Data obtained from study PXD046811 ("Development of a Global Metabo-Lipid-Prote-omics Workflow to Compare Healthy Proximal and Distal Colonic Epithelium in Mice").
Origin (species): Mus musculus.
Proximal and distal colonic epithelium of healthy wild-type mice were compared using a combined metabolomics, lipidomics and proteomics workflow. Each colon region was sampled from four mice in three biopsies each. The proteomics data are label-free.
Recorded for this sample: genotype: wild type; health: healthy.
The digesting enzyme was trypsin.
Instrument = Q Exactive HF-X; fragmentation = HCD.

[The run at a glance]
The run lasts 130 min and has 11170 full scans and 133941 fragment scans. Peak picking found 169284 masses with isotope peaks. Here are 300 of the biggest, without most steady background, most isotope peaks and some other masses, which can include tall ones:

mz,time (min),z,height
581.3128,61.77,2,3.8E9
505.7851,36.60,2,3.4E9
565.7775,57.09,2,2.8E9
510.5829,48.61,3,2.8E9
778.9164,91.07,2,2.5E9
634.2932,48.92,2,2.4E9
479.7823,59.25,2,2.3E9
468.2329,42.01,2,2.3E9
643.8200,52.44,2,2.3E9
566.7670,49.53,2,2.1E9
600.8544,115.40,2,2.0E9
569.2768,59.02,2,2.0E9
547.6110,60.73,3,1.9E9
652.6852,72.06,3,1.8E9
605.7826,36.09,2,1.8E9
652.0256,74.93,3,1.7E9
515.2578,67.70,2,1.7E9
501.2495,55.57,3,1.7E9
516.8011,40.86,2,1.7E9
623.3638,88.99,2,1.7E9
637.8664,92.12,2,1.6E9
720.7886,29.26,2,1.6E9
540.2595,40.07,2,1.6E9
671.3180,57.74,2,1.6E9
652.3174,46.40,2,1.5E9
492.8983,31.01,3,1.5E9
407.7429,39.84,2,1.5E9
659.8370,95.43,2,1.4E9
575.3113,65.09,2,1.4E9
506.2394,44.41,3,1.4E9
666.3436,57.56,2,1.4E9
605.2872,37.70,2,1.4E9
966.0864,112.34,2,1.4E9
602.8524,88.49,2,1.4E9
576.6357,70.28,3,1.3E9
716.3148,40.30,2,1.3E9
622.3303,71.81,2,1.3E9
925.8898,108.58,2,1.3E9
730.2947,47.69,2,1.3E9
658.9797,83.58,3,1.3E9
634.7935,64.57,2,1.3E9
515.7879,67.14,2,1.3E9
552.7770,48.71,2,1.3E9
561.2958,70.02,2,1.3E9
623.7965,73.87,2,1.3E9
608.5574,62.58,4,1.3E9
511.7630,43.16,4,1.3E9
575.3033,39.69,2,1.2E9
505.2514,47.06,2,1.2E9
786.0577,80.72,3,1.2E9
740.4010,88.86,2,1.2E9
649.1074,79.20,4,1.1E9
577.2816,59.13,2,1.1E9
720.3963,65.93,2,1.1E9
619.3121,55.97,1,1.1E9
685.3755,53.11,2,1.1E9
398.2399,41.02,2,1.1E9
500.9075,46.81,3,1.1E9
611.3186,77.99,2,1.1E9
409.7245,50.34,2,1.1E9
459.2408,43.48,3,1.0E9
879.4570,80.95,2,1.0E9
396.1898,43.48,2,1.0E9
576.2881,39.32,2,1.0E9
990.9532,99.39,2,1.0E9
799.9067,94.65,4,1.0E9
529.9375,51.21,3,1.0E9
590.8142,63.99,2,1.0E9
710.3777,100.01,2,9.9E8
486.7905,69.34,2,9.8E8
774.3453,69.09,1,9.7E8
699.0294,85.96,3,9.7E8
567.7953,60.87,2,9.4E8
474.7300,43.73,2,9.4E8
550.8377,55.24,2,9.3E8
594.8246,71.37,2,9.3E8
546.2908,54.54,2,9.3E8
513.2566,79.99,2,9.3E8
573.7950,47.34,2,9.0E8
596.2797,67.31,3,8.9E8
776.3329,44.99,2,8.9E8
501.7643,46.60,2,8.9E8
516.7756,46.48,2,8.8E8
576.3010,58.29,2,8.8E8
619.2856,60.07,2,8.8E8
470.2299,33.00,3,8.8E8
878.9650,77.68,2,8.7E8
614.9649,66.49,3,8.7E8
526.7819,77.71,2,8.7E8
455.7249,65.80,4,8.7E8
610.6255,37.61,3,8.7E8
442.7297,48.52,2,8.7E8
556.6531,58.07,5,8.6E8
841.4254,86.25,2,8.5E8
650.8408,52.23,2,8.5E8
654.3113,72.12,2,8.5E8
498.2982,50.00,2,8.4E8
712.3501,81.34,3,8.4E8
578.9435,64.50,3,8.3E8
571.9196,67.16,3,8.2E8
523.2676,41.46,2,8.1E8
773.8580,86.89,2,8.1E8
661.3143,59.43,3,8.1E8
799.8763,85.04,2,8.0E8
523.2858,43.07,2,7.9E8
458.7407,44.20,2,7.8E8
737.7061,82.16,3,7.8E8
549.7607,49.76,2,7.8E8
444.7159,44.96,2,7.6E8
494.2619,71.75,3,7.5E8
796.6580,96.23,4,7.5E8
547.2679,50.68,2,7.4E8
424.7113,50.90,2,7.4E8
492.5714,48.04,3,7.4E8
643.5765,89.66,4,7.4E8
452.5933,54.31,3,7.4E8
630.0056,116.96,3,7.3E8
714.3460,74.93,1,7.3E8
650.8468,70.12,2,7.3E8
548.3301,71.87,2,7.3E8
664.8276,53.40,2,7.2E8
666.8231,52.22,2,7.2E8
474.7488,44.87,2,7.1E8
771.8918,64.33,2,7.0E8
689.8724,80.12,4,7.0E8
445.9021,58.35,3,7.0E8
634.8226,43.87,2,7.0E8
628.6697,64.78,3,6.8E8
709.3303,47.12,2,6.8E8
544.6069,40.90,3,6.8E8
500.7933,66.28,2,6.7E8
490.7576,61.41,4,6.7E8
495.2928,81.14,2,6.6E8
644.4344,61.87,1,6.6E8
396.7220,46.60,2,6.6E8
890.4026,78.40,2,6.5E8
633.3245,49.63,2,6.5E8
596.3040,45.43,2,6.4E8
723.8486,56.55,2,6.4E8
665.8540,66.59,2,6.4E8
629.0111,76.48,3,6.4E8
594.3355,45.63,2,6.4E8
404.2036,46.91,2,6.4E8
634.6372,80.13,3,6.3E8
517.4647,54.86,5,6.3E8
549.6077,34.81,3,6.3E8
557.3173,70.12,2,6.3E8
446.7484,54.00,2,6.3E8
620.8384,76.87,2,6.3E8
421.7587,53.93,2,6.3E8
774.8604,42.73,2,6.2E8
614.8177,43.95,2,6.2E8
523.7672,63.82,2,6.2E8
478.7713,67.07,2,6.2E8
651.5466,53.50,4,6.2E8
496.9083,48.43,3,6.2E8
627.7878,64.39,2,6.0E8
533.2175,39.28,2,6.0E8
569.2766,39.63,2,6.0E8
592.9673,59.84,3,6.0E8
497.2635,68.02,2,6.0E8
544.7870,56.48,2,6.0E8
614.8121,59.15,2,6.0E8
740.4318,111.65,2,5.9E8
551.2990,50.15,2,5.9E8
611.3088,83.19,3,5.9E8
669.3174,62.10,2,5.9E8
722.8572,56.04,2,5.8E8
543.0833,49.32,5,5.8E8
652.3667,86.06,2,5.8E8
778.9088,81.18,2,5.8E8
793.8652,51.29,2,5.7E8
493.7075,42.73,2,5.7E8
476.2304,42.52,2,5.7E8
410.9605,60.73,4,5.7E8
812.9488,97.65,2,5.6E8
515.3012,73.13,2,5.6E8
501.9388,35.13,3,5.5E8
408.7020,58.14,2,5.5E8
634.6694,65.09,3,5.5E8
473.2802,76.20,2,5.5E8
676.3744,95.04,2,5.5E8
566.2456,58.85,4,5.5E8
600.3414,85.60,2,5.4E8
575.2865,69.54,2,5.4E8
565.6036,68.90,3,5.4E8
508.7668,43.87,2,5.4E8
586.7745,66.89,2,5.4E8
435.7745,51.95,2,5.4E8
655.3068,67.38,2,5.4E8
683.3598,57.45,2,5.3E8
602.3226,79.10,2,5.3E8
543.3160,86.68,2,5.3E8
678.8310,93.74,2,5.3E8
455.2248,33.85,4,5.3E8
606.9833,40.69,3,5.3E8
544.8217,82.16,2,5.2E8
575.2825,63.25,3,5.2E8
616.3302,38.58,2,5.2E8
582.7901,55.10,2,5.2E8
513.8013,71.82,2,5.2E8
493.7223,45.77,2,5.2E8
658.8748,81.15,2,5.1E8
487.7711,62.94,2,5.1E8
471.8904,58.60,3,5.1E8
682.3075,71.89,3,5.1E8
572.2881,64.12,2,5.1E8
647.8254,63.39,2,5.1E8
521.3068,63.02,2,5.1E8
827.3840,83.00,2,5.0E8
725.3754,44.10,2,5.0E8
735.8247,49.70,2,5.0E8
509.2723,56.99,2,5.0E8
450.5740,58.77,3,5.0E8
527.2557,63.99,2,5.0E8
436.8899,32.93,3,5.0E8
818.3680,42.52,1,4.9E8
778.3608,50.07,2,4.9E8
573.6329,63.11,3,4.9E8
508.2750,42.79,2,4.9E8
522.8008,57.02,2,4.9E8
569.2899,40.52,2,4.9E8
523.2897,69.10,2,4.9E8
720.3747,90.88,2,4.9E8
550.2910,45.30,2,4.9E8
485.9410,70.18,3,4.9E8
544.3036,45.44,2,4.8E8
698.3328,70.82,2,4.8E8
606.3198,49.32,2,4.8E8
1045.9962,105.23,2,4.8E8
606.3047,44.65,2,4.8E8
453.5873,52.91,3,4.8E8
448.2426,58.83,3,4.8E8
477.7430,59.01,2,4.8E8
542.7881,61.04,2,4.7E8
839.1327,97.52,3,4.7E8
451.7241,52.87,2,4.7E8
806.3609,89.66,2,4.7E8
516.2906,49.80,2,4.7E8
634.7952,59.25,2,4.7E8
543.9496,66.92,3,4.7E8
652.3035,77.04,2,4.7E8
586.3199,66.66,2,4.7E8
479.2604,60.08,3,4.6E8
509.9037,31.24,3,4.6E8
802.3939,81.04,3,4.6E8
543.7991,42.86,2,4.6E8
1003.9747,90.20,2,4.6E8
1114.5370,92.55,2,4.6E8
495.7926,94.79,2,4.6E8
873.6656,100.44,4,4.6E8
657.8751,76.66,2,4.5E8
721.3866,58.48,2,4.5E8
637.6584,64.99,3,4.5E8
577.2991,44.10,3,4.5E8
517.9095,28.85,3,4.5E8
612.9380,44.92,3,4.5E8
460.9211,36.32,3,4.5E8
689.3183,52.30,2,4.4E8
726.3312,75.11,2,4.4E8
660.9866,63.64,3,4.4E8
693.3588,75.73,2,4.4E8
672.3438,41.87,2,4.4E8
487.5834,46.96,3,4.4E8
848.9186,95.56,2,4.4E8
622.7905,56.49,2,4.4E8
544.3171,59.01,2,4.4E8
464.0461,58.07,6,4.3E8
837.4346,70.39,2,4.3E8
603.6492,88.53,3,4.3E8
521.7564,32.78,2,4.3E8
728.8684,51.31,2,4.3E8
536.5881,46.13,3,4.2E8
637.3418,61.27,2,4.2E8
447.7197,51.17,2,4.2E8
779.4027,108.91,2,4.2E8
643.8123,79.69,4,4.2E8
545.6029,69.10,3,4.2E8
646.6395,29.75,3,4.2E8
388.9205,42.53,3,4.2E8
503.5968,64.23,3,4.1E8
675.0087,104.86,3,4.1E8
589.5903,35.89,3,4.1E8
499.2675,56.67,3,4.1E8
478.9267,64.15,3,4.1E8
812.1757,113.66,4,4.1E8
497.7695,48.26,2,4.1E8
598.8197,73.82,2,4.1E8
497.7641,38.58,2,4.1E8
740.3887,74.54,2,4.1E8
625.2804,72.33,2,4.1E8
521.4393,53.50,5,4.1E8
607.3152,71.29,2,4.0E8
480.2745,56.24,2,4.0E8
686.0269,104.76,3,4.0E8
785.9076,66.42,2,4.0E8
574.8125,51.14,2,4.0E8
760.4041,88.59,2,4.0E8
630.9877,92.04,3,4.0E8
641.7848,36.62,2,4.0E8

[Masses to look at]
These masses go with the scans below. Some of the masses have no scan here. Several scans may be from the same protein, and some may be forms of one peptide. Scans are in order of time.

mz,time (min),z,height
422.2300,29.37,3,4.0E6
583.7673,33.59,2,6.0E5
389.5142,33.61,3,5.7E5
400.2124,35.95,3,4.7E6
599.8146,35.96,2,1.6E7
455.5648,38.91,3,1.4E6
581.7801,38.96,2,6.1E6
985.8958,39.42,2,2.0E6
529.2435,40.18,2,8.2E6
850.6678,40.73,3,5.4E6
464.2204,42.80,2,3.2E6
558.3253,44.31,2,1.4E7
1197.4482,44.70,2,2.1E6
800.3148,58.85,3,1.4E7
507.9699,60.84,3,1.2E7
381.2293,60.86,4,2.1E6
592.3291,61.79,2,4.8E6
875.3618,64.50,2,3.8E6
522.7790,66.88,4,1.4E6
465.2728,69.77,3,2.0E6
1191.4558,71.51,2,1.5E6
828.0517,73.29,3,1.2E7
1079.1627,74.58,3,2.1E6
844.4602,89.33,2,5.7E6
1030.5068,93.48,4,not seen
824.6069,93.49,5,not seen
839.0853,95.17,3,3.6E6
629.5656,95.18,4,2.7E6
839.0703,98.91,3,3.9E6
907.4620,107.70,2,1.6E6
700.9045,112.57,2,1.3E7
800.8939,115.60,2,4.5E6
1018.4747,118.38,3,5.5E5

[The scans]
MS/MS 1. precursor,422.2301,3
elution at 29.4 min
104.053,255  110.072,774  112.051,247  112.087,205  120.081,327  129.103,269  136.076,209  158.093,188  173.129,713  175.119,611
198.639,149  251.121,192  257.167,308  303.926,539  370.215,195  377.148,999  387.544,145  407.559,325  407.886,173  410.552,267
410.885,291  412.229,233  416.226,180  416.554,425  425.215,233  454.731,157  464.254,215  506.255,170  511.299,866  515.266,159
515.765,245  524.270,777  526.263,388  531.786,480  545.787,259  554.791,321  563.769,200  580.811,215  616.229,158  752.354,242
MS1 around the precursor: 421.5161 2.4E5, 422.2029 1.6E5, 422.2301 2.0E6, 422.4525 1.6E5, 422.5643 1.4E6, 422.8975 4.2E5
Rank 1: SLRRPETSYR (confident, 99%)
From: Tenascin (Tnc, Q80YX1)
Fragment ions: y8-NH3^2 = 524.270, a2 = 173.129, y1 = 175.119, precursor-NH3^3 = 416.554, y4 = 526.263, b4^2 = 257.167, b9^2 = 545.787, y6 = 752.354, b7-NH3^2 = 412.229, y3 = 425.215, b8^2 = 464.254, y9-NH3^2 = 580.811, imm(Y) = 136.076, imm(R-NH3) = 112.087, b6^2 = 370.215, y1-NH3 = 158.093, precursor-H2O^3 = 416.226, y7^2 = 454.731

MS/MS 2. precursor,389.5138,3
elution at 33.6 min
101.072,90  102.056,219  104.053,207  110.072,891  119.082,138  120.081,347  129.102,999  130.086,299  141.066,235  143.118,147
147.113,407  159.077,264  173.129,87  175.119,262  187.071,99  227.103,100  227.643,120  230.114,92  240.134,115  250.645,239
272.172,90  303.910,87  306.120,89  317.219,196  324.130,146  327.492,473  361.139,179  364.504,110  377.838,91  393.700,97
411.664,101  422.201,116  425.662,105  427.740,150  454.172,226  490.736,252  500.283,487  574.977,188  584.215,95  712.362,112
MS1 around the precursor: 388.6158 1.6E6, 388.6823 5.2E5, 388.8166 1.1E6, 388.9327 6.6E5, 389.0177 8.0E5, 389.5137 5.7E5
Rank 1: GEHMEEHGIK (confident, 99%)
From: Thioredoxin reductase 1, cytoplasmic (Txnrd1, Q9JMH6)
Fragment ions: y1-H2O = 129.102, imm(H) = 110.072, y8^3 = 327.492, y1 = 147.113, y1-NH3 = 130.086, a2 = 159.077, y8^2 = 490.736, b8^2 = 454.172, imm(E) = 102.056, imm(M) = 104.053, y3 = 317.219, b3 = 324.130, y4^2 = 227.643, y7^2 = 422.201, y6 = 712.362, b7^2 = 425.662, b2 = 187.071, b5 = 584.215, b3-H2O = 306.120

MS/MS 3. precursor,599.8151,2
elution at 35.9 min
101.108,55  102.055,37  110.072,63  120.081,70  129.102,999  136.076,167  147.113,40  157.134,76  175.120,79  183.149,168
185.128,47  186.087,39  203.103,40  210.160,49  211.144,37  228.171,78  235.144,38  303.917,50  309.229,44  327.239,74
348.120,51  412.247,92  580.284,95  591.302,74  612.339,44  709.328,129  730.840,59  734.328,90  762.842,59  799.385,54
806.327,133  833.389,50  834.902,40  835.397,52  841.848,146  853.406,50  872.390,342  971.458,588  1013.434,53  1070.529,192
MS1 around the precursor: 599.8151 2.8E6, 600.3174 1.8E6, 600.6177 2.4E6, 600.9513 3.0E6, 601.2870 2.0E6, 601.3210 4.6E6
Rank 1: KVVYENAYGR (confident, 99%)
From: Thioredoxin reductase 1, cytoplasmic (Txnrd1, Q9JMH6)
Fragment ions: y8 = 971.458, y7 = 872.390, y9 = 1070.529, imm(Y) = 136.076, y6 = 709.328, y5 = 580.284, y1 = 175.120, b2 = 228.171, precursor-NH3^2 = 591.302, b3 = 327.239, a1 = 101.108, b2-H2O = 210.160, b3-H2O = 309.229, NA internal = 186.087, imm(E) = 102.055, b2-NH3 = 211.144

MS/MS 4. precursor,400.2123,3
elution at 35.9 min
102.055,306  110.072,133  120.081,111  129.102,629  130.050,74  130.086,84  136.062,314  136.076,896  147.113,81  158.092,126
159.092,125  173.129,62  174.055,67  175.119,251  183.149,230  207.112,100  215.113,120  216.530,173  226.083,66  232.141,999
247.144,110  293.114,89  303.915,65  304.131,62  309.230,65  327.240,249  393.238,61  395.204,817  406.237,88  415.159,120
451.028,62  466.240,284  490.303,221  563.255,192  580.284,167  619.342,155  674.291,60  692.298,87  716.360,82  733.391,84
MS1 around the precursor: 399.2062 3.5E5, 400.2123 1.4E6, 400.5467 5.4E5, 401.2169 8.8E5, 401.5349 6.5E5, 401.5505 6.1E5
The same neutral mass as scan 3, in a different charge state and at about the same time. Recurring here: scan 3's b3, y1 and y5.
Rank 1: KVVYENAYGR (confident, 99%)
From: Thioredoxin reductase 1, cytoplasmic (Txnrd1, Q9JMH6)
Fragment ions: y2 = 232.141, imm(Y) = 136.076, y3 = 395.204, imm(E) = 102.055, y4 = 466.240, y1 = 175.119, b3 = 327.240, b4 = 490.303, y5-NH3 = 563.255, y5 = 580.284, b5 = 619.342, y1-NH3 = 158.092, y2-NH3 = 215.113, YE internal = 293.114, y6-NH3 = 692.298, b6 = 733.391, b6-NH3 = 716.360, b3-H2O = 309.230

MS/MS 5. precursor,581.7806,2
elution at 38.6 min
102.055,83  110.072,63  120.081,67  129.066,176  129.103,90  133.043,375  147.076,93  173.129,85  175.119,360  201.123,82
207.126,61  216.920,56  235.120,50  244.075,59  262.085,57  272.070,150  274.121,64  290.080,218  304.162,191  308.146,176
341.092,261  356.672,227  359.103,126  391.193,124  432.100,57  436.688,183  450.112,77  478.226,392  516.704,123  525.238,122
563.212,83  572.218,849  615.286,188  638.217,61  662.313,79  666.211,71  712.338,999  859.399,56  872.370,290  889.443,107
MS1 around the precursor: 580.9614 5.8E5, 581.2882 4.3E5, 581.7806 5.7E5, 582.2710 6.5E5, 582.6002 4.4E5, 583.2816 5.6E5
Rank 1: IC(+57.02)NLKDDER (likely, 75%)
From: Thioredoxin reductase 1, cytoplasmic (Txnrd1, Q9JMH6), if the peptide is right
Fragment ions: imm(C(cam)) = 133.043, y1 = 175.119, y2 = 304.162, y8^2 = 525.238, y7 = 889.443, imm(E) = 102.055, y5 = 662.313, b2 = 274.121, b7 = 859.399

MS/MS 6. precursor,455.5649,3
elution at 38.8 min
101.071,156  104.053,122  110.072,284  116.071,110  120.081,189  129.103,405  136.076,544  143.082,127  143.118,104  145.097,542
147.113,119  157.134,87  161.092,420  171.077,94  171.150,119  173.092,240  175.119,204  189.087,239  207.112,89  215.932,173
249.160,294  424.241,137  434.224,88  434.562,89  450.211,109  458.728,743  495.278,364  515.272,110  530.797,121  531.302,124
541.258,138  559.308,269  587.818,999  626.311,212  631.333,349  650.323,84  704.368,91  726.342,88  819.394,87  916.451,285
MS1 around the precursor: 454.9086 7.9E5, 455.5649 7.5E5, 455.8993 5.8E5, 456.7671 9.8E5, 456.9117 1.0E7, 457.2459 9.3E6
Rank 1: TAYLPDNTEGRK (confident, 99%)
From: E3 ubiquitin-protein ligase DTX3L (Dtx3l, Q3UIR3)
Fragment ions: y8^2 = 458.728, imm(Y) = 136.076, a2 = 145.097, y1-H2O = 129.103, y8 = 916.451, b2 = 173.092, y1 = 147.113, y9^2 = 515.272, y8-NH3^2 = 450.211, y6 = 704.368, y7 = 819.394

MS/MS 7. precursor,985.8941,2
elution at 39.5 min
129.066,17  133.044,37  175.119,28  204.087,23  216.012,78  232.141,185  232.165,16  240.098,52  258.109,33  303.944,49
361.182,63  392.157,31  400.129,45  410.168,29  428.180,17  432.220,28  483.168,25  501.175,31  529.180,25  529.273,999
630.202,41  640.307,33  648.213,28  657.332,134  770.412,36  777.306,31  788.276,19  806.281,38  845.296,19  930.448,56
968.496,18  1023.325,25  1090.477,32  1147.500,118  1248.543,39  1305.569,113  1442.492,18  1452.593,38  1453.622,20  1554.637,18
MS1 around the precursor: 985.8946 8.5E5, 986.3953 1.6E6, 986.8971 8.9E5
Rank 1: EQC(+57.02)TM(+15.99)GTGC(+57.02)C(+57.02)LQPAEGR (confident, 99%)
From: Tenascin (Tnc, Q80YX1)
Fragment ions: y5 = 529.273, y2 = 232.141, y6 = 657.332, y10 = 1147.500, y12 = 1305.569, y3 = 361.182, y8 = 930.448, b2-H2O = 240.098, b3-H2O = 400.129, y11 = 1248.543, y13 = 1452.593, b7-H2O = 806.281, imm(C(cam)) = 133.044, y7 = 770.412, y6-NH3 = 640.307, b2 = 258.109, y9 = 1090.477, b4-H2O = 501.175, y4 = 432.220, b5-H2O = 648.213, y1 = 175.119, b9-H2O = 1023.325

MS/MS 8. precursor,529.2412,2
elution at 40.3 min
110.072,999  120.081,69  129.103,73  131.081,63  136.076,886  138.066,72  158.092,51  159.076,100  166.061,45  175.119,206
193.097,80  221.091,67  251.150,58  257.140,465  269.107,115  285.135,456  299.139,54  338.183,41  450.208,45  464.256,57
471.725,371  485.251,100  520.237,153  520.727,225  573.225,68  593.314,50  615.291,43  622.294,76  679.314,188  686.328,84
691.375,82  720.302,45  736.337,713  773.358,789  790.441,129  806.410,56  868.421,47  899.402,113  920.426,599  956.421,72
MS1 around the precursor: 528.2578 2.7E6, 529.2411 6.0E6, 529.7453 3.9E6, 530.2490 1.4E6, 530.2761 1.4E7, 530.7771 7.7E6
Rank 1: TGYGGGFNER (probable, 85%)
Fragment ions: imm(Y) = 136.076, y7 = 736.337, precursor-NH3^2 = 520.727, y1 = 175.119, y6 = 679.314, precursor-H2O^2 = 520.237, y8 = 899.402, b2 = 159.076, y5 = 622.294, y9 = 956.421, imm(F) = 120.081, a2 = 131.081, y1-NH3 = 158.092, y8^2 = 450.208

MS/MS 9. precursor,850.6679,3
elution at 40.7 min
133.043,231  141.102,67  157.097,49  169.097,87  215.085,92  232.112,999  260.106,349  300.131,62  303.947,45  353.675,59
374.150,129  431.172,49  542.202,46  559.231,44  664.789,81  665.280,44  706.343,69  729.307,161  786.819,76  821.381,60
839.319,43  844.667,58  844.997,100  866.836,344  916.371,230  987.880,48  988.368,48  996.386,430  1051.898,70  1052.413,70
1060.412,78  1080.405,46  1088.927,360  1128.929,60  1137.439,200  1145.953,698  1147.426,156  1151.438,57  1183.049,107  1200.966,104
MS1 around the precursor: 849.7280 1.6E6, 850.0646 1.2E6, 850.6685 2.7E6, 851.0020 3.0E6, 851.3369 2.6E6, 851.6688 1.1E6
Rank 1: C(+57.02)VNGQC(+57.02)VC(+57.02)DEGYTGEDC(+57.02)SQRR (confident, 99%)
From: Tenascin (Tnc, Q80YX1)
Fragment ions: a2 = 232.112, y19^2 = 1145.953, y16^2 = 996.386, y18^2 = 1088.927, b2 = 260.106, y14^2 = 866.836, a1 = 133.043, y15^2 = 916.371, y19-NH3^2 = 1137.439, y12^2 = 729.307, b3 = 374.150, precursor-NH3^3 = 844.997, y11^2 = 664.789, y17^2 = 1060.412, y13^2 = 786.819, y17-NH3^2 = 1051.898, y5 = 706.343, NGQ internal = 300.131, y5^2 = 353.675, precursor-H2O^3 = 844.667, b4 = 431.172, y16-NH3^2 = 987.880, b5-NH3 = 542.202, y18-NH3^2 = 1080.405, b5 = 559.231

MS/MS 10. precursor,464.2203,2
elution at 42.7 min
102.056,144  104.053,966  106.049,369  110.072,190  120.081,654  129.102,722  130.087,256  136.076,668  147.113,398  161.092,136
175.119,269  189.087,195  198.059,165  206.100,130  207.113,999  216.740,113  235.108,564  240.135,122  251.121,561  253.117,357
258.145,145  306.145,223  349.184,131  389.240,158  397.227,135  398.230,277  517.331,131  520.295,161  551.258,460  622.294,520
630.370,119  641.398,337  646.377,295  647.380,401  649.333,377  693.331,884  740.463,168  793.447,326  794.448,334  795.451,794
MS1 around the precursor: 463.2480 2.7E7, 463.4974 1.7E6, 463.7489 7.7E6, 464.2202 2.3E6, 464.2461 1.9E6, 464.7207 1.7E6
Rank 1: AYAAGFGDR (confident, 99%)
From: Tenascin (Tnc, Q80YX1)
Fragment ions: a2 = 207.113, y7 = 693.331, imm(Y) = 136.076, imm(F) = 120.081, b2 = 235.108, y6 = 622.294, y5 = 551.258, y1 = 175.119, b3 = 306.145
Probable second peptide in the scan: MFEKLEK, charge 2, m/z 462.75; its peaks: y1 = 147.113, y3 = 389.240, y4 = 517.331, y5 = 646.377, b5 = 649.333, y6 = 793.447

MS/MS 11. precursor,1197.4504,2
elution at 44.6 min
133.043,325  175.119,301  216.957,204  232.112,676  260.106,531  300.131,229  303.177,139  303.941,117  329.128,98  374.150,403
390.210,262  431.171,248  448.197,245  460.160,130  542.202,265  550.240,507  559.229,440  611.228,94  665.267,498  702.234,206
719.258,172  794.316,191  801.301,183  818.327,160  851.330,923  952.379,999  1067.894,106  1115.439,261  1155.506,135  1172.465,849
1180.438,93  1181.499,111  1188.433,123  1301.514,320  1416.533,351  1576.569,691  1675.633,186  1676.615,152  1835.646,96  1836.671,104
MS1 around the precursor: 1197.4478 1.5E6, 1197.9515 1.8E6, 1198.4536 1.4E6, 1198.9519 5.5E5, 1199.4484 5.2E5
Compared with scan 9, this peptide measures about 156.10 Da lighter. Shared peaks include that scan's b2, b3, b4 and b5. Moved by the same mass, divided by the ion's charge: that scan's y5 to 550.240 (y4 here), y19^2 to 1067.894 (y18^2 here).
Rank 1: C(+57.02)VNGQC(+57.02)VC(+57.02)DEGYTGEDC(+57.02)SQR (confident, 99%)
From: Tenascin (Tnc, Q80YX1)
Fragment ions: y8 = 952.379, y7 = 851.330, y10 = 1172.465, y13 = 1576.569, a2 = 232.112, b2 = 260.106, y4 = 550.240, y5 = 665.267, b5 = 559.229, b3 = 374.150, y12 = 1416.533, a1 = 133.043, y11 = 1301.514, y1 = 175.119, b5-NH3 = 542.202, y3 = 390.210, y9 = 1115.439, b4 = 431.171, NGQ internal = 300.131, b6-NH3 = 702.234, y6 = 794.316, y14 = 1675.633, b7-NH3 = 801.301, b6 = 719.258, b7 = 818.327, y2 = 303.177, NGQC(+57.02) internal = 460.160, precursor-H2O^2 = 1188.433, y18^2 = 1067.894

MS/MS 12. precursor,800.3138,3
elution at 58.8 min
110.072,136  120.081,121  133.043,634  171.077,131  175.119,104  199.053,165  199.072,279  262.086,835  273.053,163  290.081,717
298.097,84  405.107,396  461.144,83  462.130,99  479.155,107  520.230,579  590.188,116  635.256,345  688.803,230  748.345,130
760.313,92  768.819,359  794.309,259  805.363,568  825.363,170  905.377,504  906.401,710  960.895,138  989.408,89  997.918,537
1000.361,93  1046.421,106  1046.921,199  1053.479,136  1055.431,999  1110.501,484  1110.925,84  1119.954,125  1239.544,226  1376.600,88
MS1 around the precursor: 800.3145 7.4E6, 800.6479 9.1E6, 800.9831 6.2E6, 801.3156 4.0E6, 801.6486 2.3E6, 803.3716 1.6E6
Rank 1: C(+57.02)EDGQC(+57.02)IC(+57.02)HEGFTGLDC(+57.02)GQR (confident, 99%)
From: Tenascin (Tnc, Q80YX1)
Fragment ions: y18^2 = 1055.431, a2 = 262.086, b2 = 290.081, a1 = 133.043, y4 = 520.230, y7 = 805.363, y17^2 = 997.918, y15^2 = 905.377, y10 = 1110.501, b3 = 405.107, y13^2 = 768.819, y5 = 635.256, precursor-H2O^3 = 794.309, y12^2 = 688.803, y11 = 1239.544, y18-NH3^2 = 1046.921, y14^2 = 825.363, y16-NH3^2 = 960.895, y9 = 1053.479, imm(H) = 110.072, y6 = 748.345, y19^2 = 1119.954, imm(F) = 120.081, b5 = 590.188, y18-H2O^2 = 1046.421, y1 = 175.119, b4 = 462.130, y13-NH3^2 = 760.313, y17-NH3^2 = 989.408, y12 = 1376.600, C(+57.02)H internal = 298.097, DGQC(+57.02) internal = 461.144

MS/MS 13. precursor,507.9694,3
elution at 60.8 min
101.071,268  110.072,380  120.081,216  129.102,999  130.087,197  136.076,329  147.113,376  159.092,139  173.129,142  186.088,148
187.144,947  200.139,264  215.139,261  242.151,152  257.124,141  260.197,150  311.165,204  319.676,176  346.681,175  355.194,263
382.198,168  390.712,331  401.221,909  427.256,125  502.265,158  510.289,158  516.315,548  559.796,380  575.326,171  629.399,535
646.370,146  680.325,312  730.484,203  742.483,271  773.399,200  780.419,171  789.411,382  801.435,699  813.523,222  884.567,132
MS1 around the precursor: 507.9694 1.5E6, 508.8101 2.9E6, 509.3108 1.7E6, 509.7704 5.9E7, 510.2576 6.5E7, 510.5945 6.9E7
Rank 1: KLMHQAALLGQALK (confident, 99%)
From: Thioredoxin reductase 1, cytoplasmic (Txnrd1, Q9JMH6)
Fragment ions: y1-H2O = 129.102, y5 = 516.315, y6 = 629.399, imm(H) = 110.072, y1 = 147.113, b7^2 = 390.712, y7 = 742.483, imm(Q) = 101.071, b6^2 = 355.194, y8 = 813.523, b5-NH3^2 = 311.165, y1-NH3 = 130.087, b5^2 = 319.676, b6-NH3^2 = 346.681, b7 = 780.419, b7-NH3^2 = 382.198, b4 = 510.289, y2 = 260.197, GQA internal = 257.124

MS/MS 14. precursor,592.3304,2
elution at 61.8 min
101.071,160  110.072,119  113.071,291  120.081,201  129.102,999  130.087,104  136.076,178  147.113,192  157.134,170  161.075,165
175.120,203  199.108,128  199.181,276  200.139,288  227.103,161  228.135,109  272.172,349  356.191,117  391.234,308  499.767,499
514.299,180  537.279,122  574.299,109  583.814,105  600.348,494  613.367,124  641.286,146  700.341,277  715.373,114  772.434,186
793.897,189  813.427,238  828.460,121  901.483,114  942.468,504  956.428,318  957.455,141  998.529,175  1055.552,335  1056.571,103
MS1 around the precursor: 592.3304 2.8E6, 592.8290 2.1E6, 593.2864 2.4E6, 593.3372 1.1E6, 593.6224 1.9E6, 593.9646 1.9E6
Rank 1: KLEIYFQSR (confident, 99%)
From: E3 ubiquitin-protein ligase DTX3L (Dtx3l, Q3UIR3)
Fragment ions: y7 = 942.468, y8 = 1055.552, y5 = 700.341, y6 = 813.427, y1 = 175.120, imm(F) = 120.081, imm(Y) = 136.076, imm(Q) = 101.071, y4 = 537.279, precursor-NH3^2 = 583.814

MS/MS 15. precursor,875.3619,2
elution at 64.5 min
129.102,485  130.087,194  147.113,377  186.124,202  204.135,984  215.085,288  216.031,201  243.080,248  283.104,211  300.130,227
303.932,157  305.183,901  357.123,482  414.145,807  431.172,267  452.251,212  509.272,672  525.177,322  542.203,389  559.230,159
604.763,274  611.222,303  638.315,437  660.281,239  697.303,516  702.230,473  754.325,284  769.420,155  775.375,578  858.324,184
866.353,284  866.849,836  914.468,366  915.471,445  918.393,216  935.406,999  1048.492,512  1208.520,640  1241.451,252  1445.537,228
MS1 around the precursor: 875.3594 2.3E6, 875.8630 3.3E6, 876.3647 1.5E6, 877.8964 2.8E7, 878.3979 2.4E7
Rank 1: C(+39.99)VNGQC(+57.02)IC(+57.02)HEGFTGK (likely, 75%)
From: Tenascin (Tnc, Q80YX1), if the peptide is right
Fragment ions: y8 = 935.406, y2 = 204.135, y3 = 305.183, precursor-NH3^2 = 866.849, b4 = 414.145, y5 = 509.272, y10 = 1208.520, y7 = 775.375, y12^2 = 697.303, y9 = 1048.492, y1-H2O = 129.102, b3 = 357.123, b6 = 702.230, y6 = 638.315, b5 = 542.203, y1 = 147.113, b5-NH3 = 525.177, a2 = 215.085, y13^2 = 754.325, precursor-H2O^2 = 866.353, y10^2 = 604.763, b10 = 1241.451, b2 = 243.080, y11-NH3^2 = 660.281, b12 = 1445.537, NGQ internal = 300.130, y4 = 452.251, y2-H2O = 186.124, y1-NH3 = 130.087

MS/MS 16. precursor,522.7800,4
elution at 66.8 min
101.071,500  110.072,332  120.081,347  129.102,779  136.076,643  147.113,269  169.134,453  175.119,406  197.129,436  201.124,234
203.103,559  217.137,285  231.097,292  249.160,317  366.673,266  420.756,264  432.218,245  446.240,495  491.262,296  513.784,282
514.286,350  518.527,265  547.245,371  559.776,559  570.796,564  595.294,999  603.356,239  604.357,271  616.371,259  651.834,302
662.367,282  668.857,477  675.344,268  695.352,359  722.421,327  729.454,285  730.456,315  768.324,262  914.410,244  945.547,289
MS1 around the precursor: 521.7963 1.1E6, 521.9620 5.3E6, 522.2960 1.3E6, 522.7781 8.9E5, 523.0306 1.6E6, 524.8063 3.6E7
Rank 1: QSLKELSLASNELKDEGAR (probable, 90%)
From: Ribonuclease inhibitor (Rnh1, Q91VI7)
Fragment ions: y11^2 = 595.294, y10^2 = 559.776, a1 = 101.071, y1 = 175.119, y5 = 547.245, y13^2 = 695.352, y12^2 = 651.834, y6 = 675.344, precursor-NH3^4 = 518.527, y4 = 432.218

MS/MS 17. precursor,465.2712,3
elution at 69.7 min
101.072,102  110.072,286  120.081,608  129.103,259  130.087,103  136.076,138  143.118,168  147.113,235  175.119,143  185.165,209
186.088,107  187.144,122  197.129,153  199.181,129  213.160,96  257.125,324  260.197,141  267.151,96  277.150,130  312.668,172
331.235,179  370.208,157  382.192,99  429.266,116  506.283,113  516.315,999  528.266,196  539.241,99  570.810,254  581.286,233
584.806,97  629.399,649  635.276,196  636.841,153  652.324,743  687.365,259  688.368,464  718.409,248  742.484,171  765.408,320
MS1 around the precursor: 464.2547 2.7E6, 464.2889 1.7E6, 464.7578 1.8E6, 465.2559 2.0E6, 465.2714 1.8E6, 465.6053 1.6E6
Relative to scan 13, this peptide measures about 128.09 Da lighter. The peaks in common include that scan's y1, y2, y5, y6 and y7. Shifted by that mass: scan 13's b4 to 382.192 (b3 here), b7 to 652.324 (b6 here).
Rank 1: LMHQAALLGQALK (confident, 99%)
From: Thioredoxin reductase 1, cytoplasmic (Txnrd1, Q9JMH6)
Fragment ions: y5 = 516.315, b6 = 652.324, y6 = 629.399, GQA internal = 257.125, b7 = 765.408, imm(H) = 110.072, y1-H2O = 129.103, y1 = 147.113, b5 = 581.286, y3 = 331.235, y7 = 742.484, LGQA internal = 370.208, y2 = 260.197, GQ internal = 186.088, y1-NH3 = 130.087, imm(Q) = 101.072, b3 = 382.192

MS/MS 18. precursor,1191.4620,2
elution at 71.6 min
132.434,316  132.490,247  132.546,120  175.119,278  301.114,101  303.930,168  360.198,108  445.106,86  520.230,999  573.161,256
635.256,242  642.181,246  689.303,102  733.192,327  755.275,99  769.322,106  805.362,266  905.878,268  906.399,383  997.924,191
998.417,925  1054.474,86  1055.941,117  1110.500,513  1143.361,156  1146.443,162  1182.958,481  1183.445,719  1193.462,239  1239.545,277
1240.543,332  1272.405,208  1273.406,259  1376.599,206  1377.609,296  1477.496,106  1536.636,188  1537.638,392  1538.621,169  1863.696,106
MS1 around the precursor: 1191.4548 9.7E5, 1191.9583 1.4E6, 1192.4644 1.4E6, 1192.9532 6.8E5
Relative to scan 12, the neutral mass is about 17.01 Da lighter. The peaks in common include that scan's y1, y4, y5, y7, y10, y11, y12 and y17^2.
Rank 1: C(+39.99)EDGQC(+57.02)IC(+57.02)HEGFTGLDC(+57.02)GQR (likely, 70%)
From: Tenascin (Tnc, Q80YX1), if the peptide is right
Fragment ions: y4 = 520.230, y10 = 1110.500, y8 = 906.399, y11 iso1 = 1240.543, b6 = 733.192, y12 iso1 = 1377.609, y1 = 175.119, y11 = 1239.545, y7 = 805.362, b10 iso1 = 1273.406, b5 = 573.161, y5 = 635.256, b10 = 1272.405, y12 = 1376.599, y17^2 = 997.924, y13 = 1536.636, b9 = 1143.361, y3 = 360.198, DGQ internal = 301.114, b4 = 445.106

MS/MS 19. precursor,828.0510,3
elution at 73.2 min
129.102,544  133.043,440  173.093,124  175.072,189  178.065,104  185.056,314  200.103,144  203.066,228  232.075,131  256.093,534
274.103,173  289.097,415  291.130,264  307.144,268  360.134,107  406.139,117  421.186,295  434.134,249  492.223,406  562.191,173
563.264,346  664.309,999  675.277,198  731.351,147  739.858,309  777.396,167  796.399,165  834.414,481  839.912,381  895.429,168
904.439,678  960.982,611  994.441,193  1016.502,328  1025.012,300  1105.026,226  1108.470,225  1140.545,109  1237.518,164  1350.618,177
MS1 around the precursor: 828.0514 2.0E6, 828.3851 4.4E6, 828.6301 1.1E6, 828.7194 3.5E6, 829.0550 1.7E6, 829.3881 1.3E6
Rank 1: DSAC(+57.02)QLESLKLENC(+57.02)GITAANC(+57.02)K (confident, 99%)
From: Ribonuclease inhibitor (Rnh1, Q91VI7)
Fragment ions: y6 = 664.309, y16^2 = 904.439, y17^2 = 960.982, y1-H2O = 129.102, b3-H2O = 256.093, y8 = 834.414, imm(C(cam)) = 133.043, C(+57.02)Q internal = 289.097, y4 = 492.223, y15^2 = 839.912, y5 = 563.264, y18-NH3^2 = 1016.502, b2-H2O = 185.056, y13^2 = 739.858, y18^2 = 1025.012, y3 = 421.186, y2 = 307.144, b4 = 434.134, b2 = 203.066, y19^2 = 1105.026, b6 = 675.277, y9 = 994.441, a2 = 175.072, y12 = 1350.618, b3 = 274.103, b5 = 562.191, y16-H2O^2 = 895.429, y7 = 777.396, y14^2 = 796.399, y11 = 1237.518, y13-NH3^2 = 731.351, AC(+57.02) internal = 232.075, TA internal = 173.093, a4 = 406.139, y20^2 = 1140.545, AC(+57.02)Q internal = 360.134

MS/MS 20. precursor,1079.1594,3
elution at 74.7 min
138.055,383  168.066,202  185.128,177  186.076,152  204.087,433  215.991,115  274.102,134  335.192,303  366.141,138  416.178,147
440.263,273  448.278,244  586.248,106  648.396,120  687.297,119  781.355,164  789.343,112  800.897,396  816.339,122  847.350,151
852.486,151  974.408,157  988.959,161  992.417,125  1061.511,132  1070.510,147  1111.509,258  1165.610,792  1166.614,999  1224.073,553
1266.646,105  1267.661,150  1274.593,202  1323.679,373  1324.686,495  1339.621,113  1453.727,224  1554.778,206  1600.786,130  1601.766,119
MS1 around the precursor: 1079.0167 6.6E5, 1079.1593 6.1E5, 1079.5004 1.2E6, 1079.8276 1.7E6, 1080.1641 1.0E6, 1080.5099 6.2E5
Rank 1: LAMDQETPMEISSSDPHGDQQENAALPAPR (possible, 60%)
From: E3 ubiquitin-protein ligase DTX3L (Dtx3l, Q3UIR3), if the peptide is right
Fragment ions: y23^2 = 1224.073, y15^2 = 800.897, y4 = 440.263, y24^2 = 1274.593, b2 = 185.128, y19^2 = 988.959, y15 = 1600.786, b7 = 789.343
Probable second peptide in the scan: AASADSTTEGTPTDGFTVLSTK, charge 2, m/z 1079.02; its peaks: y3 = 335.192, b5 = 416.178, y4 = 448.278, y6 = 648.396, y8 = 852.486, b11 = 992.417, y11 = 1165.610, y13 = 1323.679

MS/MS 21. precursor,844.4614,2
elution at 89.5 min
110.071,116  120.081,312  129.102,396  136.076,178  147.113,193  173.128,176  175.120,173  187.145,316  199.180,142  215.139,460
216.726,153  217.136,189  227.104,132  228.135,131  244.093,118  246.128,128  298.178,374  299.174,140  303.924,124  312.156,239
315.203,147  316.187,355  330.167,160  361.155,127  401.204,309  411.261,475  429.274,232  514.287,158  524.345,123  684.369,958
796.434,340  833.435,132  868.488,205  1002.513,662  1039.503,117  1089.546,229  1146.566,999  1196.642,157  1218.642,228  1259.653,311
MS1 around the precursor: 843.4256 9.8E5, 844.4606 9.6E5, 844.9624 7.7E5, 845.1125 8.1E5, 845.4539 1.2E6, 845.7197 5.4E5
Rank 1: TLTLLGSPADISAATEK (probable, 90%)
From: E3 ubiquitin-protein ligase DTX3L (Dtx3l, Q3UIR3)
Fragment ions: y12 = 1146.566, y10 = 1002.513, b4-H2O = 411.261, b2 = 215.139, y1-H2O = 129.102, b3-H2O = 298.178, b3 = 316.187, a2 = 187.145, y13 = 1259.653, b4 = 429.274, y11 = 1089.546, y1 = 147.113, b5-H2O = 524.345
Probable second peptide in the scan: DTIALLC(+57.02)KPEPELNAAIPSANPAK, charge 3, m/z 845.12; its peaks: y3 = 315.203, b3 = 330.167, b4 = 401.204, b5 = 514.287, y7 = 684.369, y9 = 868.488

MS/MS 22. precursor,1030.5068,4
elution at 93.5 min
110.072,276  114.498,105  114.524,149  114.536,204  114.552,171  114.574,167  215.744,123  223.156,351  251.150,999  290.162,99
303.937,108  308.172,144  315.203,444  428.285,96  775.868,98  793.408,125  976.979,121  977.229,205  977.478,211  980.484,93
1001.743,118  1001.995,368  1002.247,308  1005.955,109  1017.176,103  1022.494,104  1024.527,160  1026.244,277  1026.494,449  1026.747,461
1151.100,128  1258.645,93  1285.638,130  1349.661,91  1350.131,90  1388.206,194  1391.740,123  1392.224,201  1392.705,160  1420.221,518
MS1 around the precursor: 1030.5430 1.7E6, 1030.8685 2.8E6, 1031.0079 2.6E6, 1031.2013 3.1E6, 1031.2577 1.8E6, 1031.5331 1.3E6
Rank 1: DVPGDRTTIDLTHEDNQYSIGNLRPDTEYEVSLISR (possible, 60%)
From: Tenascin (Tnc, Q80YX1), if the peptide is right
Fragment ions: precursor-NH3^4 iso2 = 1026.747, precursor-NH3^4 iso1 = 1026.494, y35^4 iso1 = 1001.995, y35^4 iso2 = 1002.247, precursor-NH3^4 = 1026.244, imm(H) = 110.072, y34^4 iso2 = 977.478, y34^4 iso1 = 977.229, y34^4 = 976.979, y35^4 = 1001.743, y26^3 = 1017.176, b14^2 = 775.868, y23^2 = 1349.661

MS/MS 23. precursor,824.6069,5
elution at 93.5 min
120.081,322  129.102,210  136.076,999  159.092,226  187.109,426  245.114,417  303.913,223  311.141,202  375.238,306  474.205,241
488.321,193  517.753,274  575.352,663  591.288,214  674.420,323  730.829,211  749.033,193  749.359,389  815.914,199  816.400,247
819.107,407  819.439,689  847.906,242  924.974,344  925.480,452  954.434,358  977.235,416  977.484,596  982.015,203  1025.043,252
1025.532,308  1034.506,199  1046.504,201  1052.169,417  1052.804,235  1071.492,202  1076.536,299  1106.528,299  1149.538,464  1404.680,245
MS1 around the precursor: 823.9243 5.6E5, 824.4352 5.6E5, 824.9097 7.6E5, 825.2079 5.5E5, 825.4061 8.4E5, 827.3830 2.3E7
Rank 1: DVPGDRTTIDLTHEDNQYSIGNLRPDTEYEVSLISR (possible, 60%)
From: Tenascin (Tnc, Q80YX1), if the peptide is right
Fragment ions: imm(Y) = 136.076, y5 = 575.352, y16^2 iso1 = 925.480, a2 = 187.109, b17^2 = 954.434, y16^2 = 924.974, y6 = 674.420, y3 = 375.238, y18^2 = 1025.043, b25^2 = 1404.680, y4 = 488.321

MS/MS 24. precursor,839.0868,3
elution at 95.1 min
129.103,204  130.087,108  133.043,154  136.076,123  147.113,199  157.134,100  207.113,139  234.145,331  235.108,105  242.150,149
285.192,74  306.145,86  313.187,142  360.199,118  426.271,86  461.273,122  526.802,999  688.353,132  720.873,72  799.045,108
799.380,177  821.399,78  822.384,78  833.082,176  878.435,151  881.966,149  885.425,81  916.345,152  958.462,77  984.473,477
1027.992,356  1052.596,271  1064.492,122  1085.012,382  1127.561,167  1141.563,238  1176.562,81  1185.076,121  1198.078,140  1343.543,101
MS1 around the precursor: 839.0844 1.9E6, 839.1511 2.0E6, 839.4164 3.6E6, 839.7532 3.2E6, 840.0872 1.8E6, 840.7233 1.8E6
Rank 1: AYAAGFGDRREEFWLGLDNLSK (probable, 90%)
From: Tenascin (Tnc, Q80YX1)
Fragment ions: b19^2 = 1085.012, b18^2 = 1027.992, y2 = 234.145, b20^2 = 1141.563, y1-H2O = 129.103, y1 = 147.113, precursor-H2O^3 = 833.082, y14^2 = 881.966, a2 = 207.113, imm(Y) = 136.076, y4 = 461.273, b21^2 = 1185.076, y1-NH3 = 130.087, b2 = 235.108, b3 = 306.145, b11-H2O = 1176.562, b15^2 = 885.425

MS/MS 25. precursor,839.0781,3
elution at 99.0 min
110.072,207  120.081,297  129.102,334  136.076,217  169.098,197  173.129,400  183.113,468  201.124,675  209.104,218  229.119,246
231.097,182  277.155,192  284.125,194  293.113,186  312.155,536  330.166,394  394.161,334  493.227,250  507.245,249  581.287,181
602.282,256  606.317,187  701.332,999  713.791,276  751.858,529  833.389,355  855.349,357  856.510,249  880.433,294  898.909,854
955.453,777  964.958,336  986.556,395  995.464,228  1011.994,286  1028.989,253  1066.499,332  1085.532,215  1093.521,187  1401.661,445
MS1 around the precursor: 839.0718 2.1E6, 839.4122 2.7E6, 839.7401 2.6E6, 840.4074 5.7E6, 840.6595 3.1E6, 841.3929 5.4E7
Rank 1: VTEYLIMYTPTHADGLEMQFR (probable, 90%)
From: Tenascin (Tnc, Q80YX1)
Fragment ions: y12^2 = 701.332, y15^2 = 898.909, y16^2 = 955.453, b2 = 201.124, b3-H2O = 312.155, y13^2 = 751.858, b2-H2O = 183.113, y12 = 1401.661, a2 = 173.129, b3 = 330.166, y14^2 = 833.389, TEY internal = 394.161, y9 = 1066.499, imm(F) = 120.081, y7 = 880.433, y17^2 = 1011.994, y10^2 = 602.282, b4 = 493.227, TEYL internal = 507.245, y8 = 995.464, HA internal = 209.104, imm(Y) = 136.076, imm(H) = 110.072, YL internal = 277.155, y18^2 = 1093.521, b5 = 606.317, EY internal = 293.113, TE internal = 231.097, y4 = 581.287

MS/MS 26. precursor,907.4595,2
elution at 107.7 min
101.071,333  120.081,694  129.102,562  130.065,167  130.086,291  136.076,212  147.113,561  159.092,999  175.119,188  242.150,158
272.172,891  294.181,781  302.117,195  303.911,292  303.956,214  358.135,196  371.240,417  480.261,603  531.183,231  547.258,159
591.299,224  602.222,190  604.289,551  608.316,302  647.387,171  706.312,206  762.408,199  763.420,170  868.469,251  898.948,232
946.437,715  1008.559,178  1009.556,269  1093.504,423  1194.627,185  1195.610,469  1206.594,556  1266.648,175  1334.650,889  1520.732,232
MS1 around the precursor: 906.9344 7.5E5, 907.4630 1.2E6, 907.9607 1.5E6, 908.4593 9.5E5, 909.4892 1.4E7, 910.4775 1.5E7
Rank 1: GRFQDNLDFIQWFK (confident, 99%)
From: Microtubule-associated protein RP/EB family member 2 (Mapre2, Q8R001)
Fragment ions: imm(W) = 159.092, b11 = 1334.650, y2 = 294.181, b8 = 946.437, imm(F) = 120.081, y3 = 480.261, y1-H2O = 129.102, y1 = 147.113, b10 = 1206.594, b5 = 604.289, b9 = 1093.504, imm(Q) = 101.071, y4 = 608.316, y1-NH3 = 130.086, y6 = 868.469, precursor-NH3^2 = 898.948, b12 = 1520.732, y4-NH3 = 591.299, QDN internal = 358.135, b9^2 = 547.258, IQ internal = 242.150

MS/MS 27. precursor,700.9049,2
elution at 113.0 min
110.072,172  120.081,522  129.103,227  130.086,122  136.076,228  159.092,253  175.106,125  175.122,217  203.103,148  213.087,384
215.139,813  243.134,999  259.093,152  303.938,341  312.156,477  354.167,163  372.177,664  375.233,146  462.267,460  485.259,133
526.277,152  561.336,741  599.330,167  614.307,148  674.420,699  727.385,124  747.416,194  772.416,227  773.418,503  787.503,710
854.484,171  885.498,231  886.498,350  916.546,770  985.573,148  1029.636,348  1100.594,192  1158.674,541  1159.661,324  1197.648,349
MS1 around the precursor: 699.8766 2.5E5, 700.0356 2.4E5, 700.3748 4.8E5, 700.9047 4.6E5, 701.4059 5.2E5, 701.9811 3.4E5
Rank 1: LEELELLVSSLR (confident, 99%)
From: Tenascin (Tnc, Q80YX1)
Fragment ions: b2 = 243.134, a2 = 215.139, y8 = 916.546, y5 = 561.336, y7 = 787.503, y6 = 674.420, b3 = 372.177, y10 = 1158.674, y4 = 462.267, y9 = 1029.636, b3-H2O = 354.167, EE internal = 259.093, b5 = 614.307, y3 = 375.233, b4 = 485.259, b6 = 727.385

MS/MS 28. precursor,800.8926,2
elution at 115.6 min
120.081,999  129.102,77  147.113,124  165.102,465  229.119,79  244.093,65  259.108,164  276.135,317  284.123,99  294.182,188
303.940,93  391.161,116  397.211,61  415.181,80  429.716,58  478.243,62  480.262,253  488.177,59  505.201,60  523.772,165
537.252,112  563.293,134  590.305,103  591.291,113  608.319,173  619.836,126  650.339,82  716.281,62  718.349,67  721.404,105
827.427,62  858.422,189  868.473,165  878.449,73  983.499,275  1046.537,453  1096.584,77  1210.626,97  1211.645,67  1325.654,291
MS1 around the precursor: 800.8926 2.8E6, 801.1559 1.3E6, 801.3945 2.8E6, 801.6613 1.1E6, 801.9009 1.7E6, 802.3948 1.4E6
Relative to scan 26, this peptide measures about 213.13 Da lighter. Recurring here: scan 26's y1, y2, y3, y4 and y6. Shifted by that mass: that scan's b5 to 391.161 (b3 here).
Rank 1: FQDNLDFIQWFK (confident, 99%)
From: Microtubule-associated protein RP/EB family member 2 (Mapre2, Q8R001)
Fragment ions: imm(F) = 120.081, b2 = 276.135, y10 = 1325.654, y7 = 983.499, y3 = 480.262, y2 = 294.182, y4 = 608.319, y6 = 868.473, b2-NH3 = 259.108, y1 = 147.113, b3 = 391.161, y4-NH3 = 591.291, y5 = 721.404, y4-H2O = 590.305, y9 = 1210.626, LD internal = 229.119, y8 = 1096.584, y1-H2O = 129.102, y11-H2O^2 = 718.349, QD internal = 244.093, b4 = 505.201, b4-NH3 = 488.177
Probable second peptide in the scan: GHHVAQLDPLGILDADLDSSVPADIISSTDK, charge 4, m/z 800.66; its peaks: y5 = 537.252, y6 = 650.339, b8 = 858.422, y8 = 878.449, y10 = 1046.537

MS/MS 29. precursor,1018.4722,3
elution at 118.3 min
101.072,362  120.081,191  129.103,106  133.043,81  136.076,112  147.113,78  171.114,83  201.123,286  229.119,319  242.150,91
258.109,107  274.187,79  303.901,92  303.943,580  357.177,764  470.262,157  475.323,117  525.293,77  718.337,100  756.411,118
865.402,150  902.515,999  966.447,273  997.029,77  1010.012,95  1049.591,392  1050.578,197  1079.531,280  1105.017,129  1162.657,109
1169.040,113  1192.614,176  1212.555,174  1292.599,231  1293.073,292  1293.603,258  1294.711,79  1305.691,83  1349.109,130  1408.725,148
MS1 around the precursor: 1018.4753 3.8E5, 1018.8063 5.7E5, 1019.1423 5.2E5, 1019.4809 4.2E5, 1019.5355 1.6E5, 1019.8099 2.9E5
Rank 1: VEQLC(+57.02)SGAAYC(+57.02)QFMDMLFPGC(+57.02)ISLKK (probable, 90%)
From: Microtubule-associated protein RP/EB family member 2 (Mapre2, Q8R001)
Fragment ions: y8 = 902.515, b3 = 357.177, y9 = 1049.591, imm(Q) = 101.072, b2 = 229.119, a2 = 201.123, y22^2 = 1292.599, imm(F) = 120.081, y21^2 = 1212.555, b4 = 470.262, y12 = 1408.725, y23^2 = 1349.109, y18^2 = 1105.017, y4 = 475.323, y20^2 = 1169.040, imm(Y) = 136.076, y10 = 1162.657, EQ internal = 258.109, y1-H2O = 129.103, QL internal = 242.150, imm(C(cam)) = 133.043, y1 = 147.113, y9^2 = 525.293

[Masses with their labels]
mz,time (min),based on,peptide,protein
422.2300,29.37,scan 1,SLRRPETSYR,Tnc
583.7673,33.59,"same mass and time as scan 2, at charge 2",GEHMEEHGIK,Txnrd1
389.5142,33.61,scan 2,GEHMEEHGIK,Txnrd1
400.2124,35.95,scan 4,KVVYENAYGR,Txnrd1
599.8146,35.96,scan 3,KVVYENAYGR,Txnrd1
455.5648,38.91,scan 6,TAYLPDNTEGRK,Dtx3l
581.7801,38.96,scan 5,IC(+57.02)NLKDDER (uncertain),"Txnrd1, if the peptide is right"
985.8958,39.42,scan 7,EQC(+57.02)TM(+15.99)GTGC(+57.02)C(+57.02)LQPAEGR,Tnc
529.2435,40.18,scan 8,TGYGGGFNER,-
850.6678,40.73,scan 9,C(+57.02)VNGQC(+57.02)VC(+57.02)DEGYTGEDC(+57.02)SQRR,Tnc
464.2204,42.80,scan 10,AYAAGFGDR,Tnc
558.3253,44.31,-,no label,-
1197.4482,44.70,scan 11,C(+57.02)VNGQC(+57.02)VC(+57.02)DEGYTGEDC(+57.02)SQR,Tnc
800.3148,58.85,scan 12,C(+57.02)EDGQC(+57.02)IC(+57.02)HEGFTGLDC(+57.02)GQR,Tnc
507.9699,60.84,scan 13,KLMHQAALLGQALK,Txnrd1
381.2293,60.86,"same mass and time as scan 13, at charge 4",KLMHQAALLGQALK,Txnrd1
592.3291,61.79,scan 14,KLEIYFQSR,Dtx3l
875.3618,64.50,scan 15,C(+39.99)VNGQC(+57.02)IC(+57.02)HEGFTGK (uncertain),"Tnc, if the peptide is right"
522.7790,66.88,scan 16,QSLKELSLASNELKDEGAR,Rnh1
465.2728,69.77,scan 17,LMHQAALLGQALK,Txnrd1
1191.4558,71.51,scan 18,C(+39.99)EDGQC(+57.02)IC(+57.02)HEGFTGLDC(+57.02)GQR (uncertain),"Tnc, if the peptide is right"
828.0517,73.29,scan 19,DSAC(+57.02)QLESLKLENC(+57.02)GITAANC(+57.02)K,Rnh1
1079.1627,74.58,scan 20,LAMDQETPMEISSSDPHGDQQENAALPAPR (uncertain),"Dtx3l, if the peptide is right"
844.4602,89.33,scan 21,TLTLLGSPADISAATEK,Dtx3l
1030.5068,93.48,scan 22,DVPGDRTTIDLTHEDNQYSIGNLRPDTEYEVSLISR (uncertain),"Tnc, if the peptide is right"
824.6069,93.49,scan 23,DVPGDRTTIDLTHEDNQYSIGNLRPDTEYEVSLISR (uncertain),"Tnc, if the peptide is right"
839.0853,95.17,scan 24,AYAAGFGDRREEFWLGLDNLSK,Tnc
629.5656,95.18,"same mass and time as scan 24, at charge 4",AYAAGFGDRREEFWLGLDNLSK,Tnc
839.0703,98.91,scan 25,VTEYLIMYTPTHADGLEMQFR,Tnc
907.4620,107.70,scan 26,GRFQDNLDFIQWFK,Mapre2
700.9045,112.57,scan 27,LEELELLVSSLR,Tnc
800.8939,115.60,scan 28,FQDNLDFIQWFK,Mapre2
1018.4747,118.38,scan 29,VEQLC(+57.02)SGAAYC(+57.02)QFMDMLFPGC(+57.02)ISLKK,Mapre2

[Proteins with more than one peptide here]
- Scans 1, 7, 9, 10, 11, 12, 24, 25 and 27: 9 peptides of Tenascin (Tnc, Q80YX1). These scans cover residues 126-154, 418-438, 573-592, 649-669, 760-769 and 1951-1972 of its 2110 residues. Scans 15, 18, 22 and 23 may belong here too.
- Scans 2, 3, 4, 13 and 17: 4 peptides of Thioredoxin reductase 1, cytoplasmic (Txnrd1, Q9JMH6). These scans cover residues 182-195, 238-247 and 351-360 of its 613 residues. Scan 5 may belong here too.
- Scans 6, 14 and 21: 3 peptides of E3 ubiquitin-protein ligase DTX3L (Dtx3l, Q3UIR3). These scans cover residues 25-33, 345-361 and 669-680 of its 748 residues. Scan 20 may belong here too.
- Scans 16 and 19: 2 peptides of Ribonuclease inhibitor (Rnh1, Q91VI7). These scans cover residues 191-212 and 279-297 of its 456 residues.
- Scans 26, 28 and 29: 3 peptides of Microtubule-associated protein RP/EB family member 2 (Mapre2, Q8R001). These scans cover residues 77-102 and 141-154 of its 326 residues.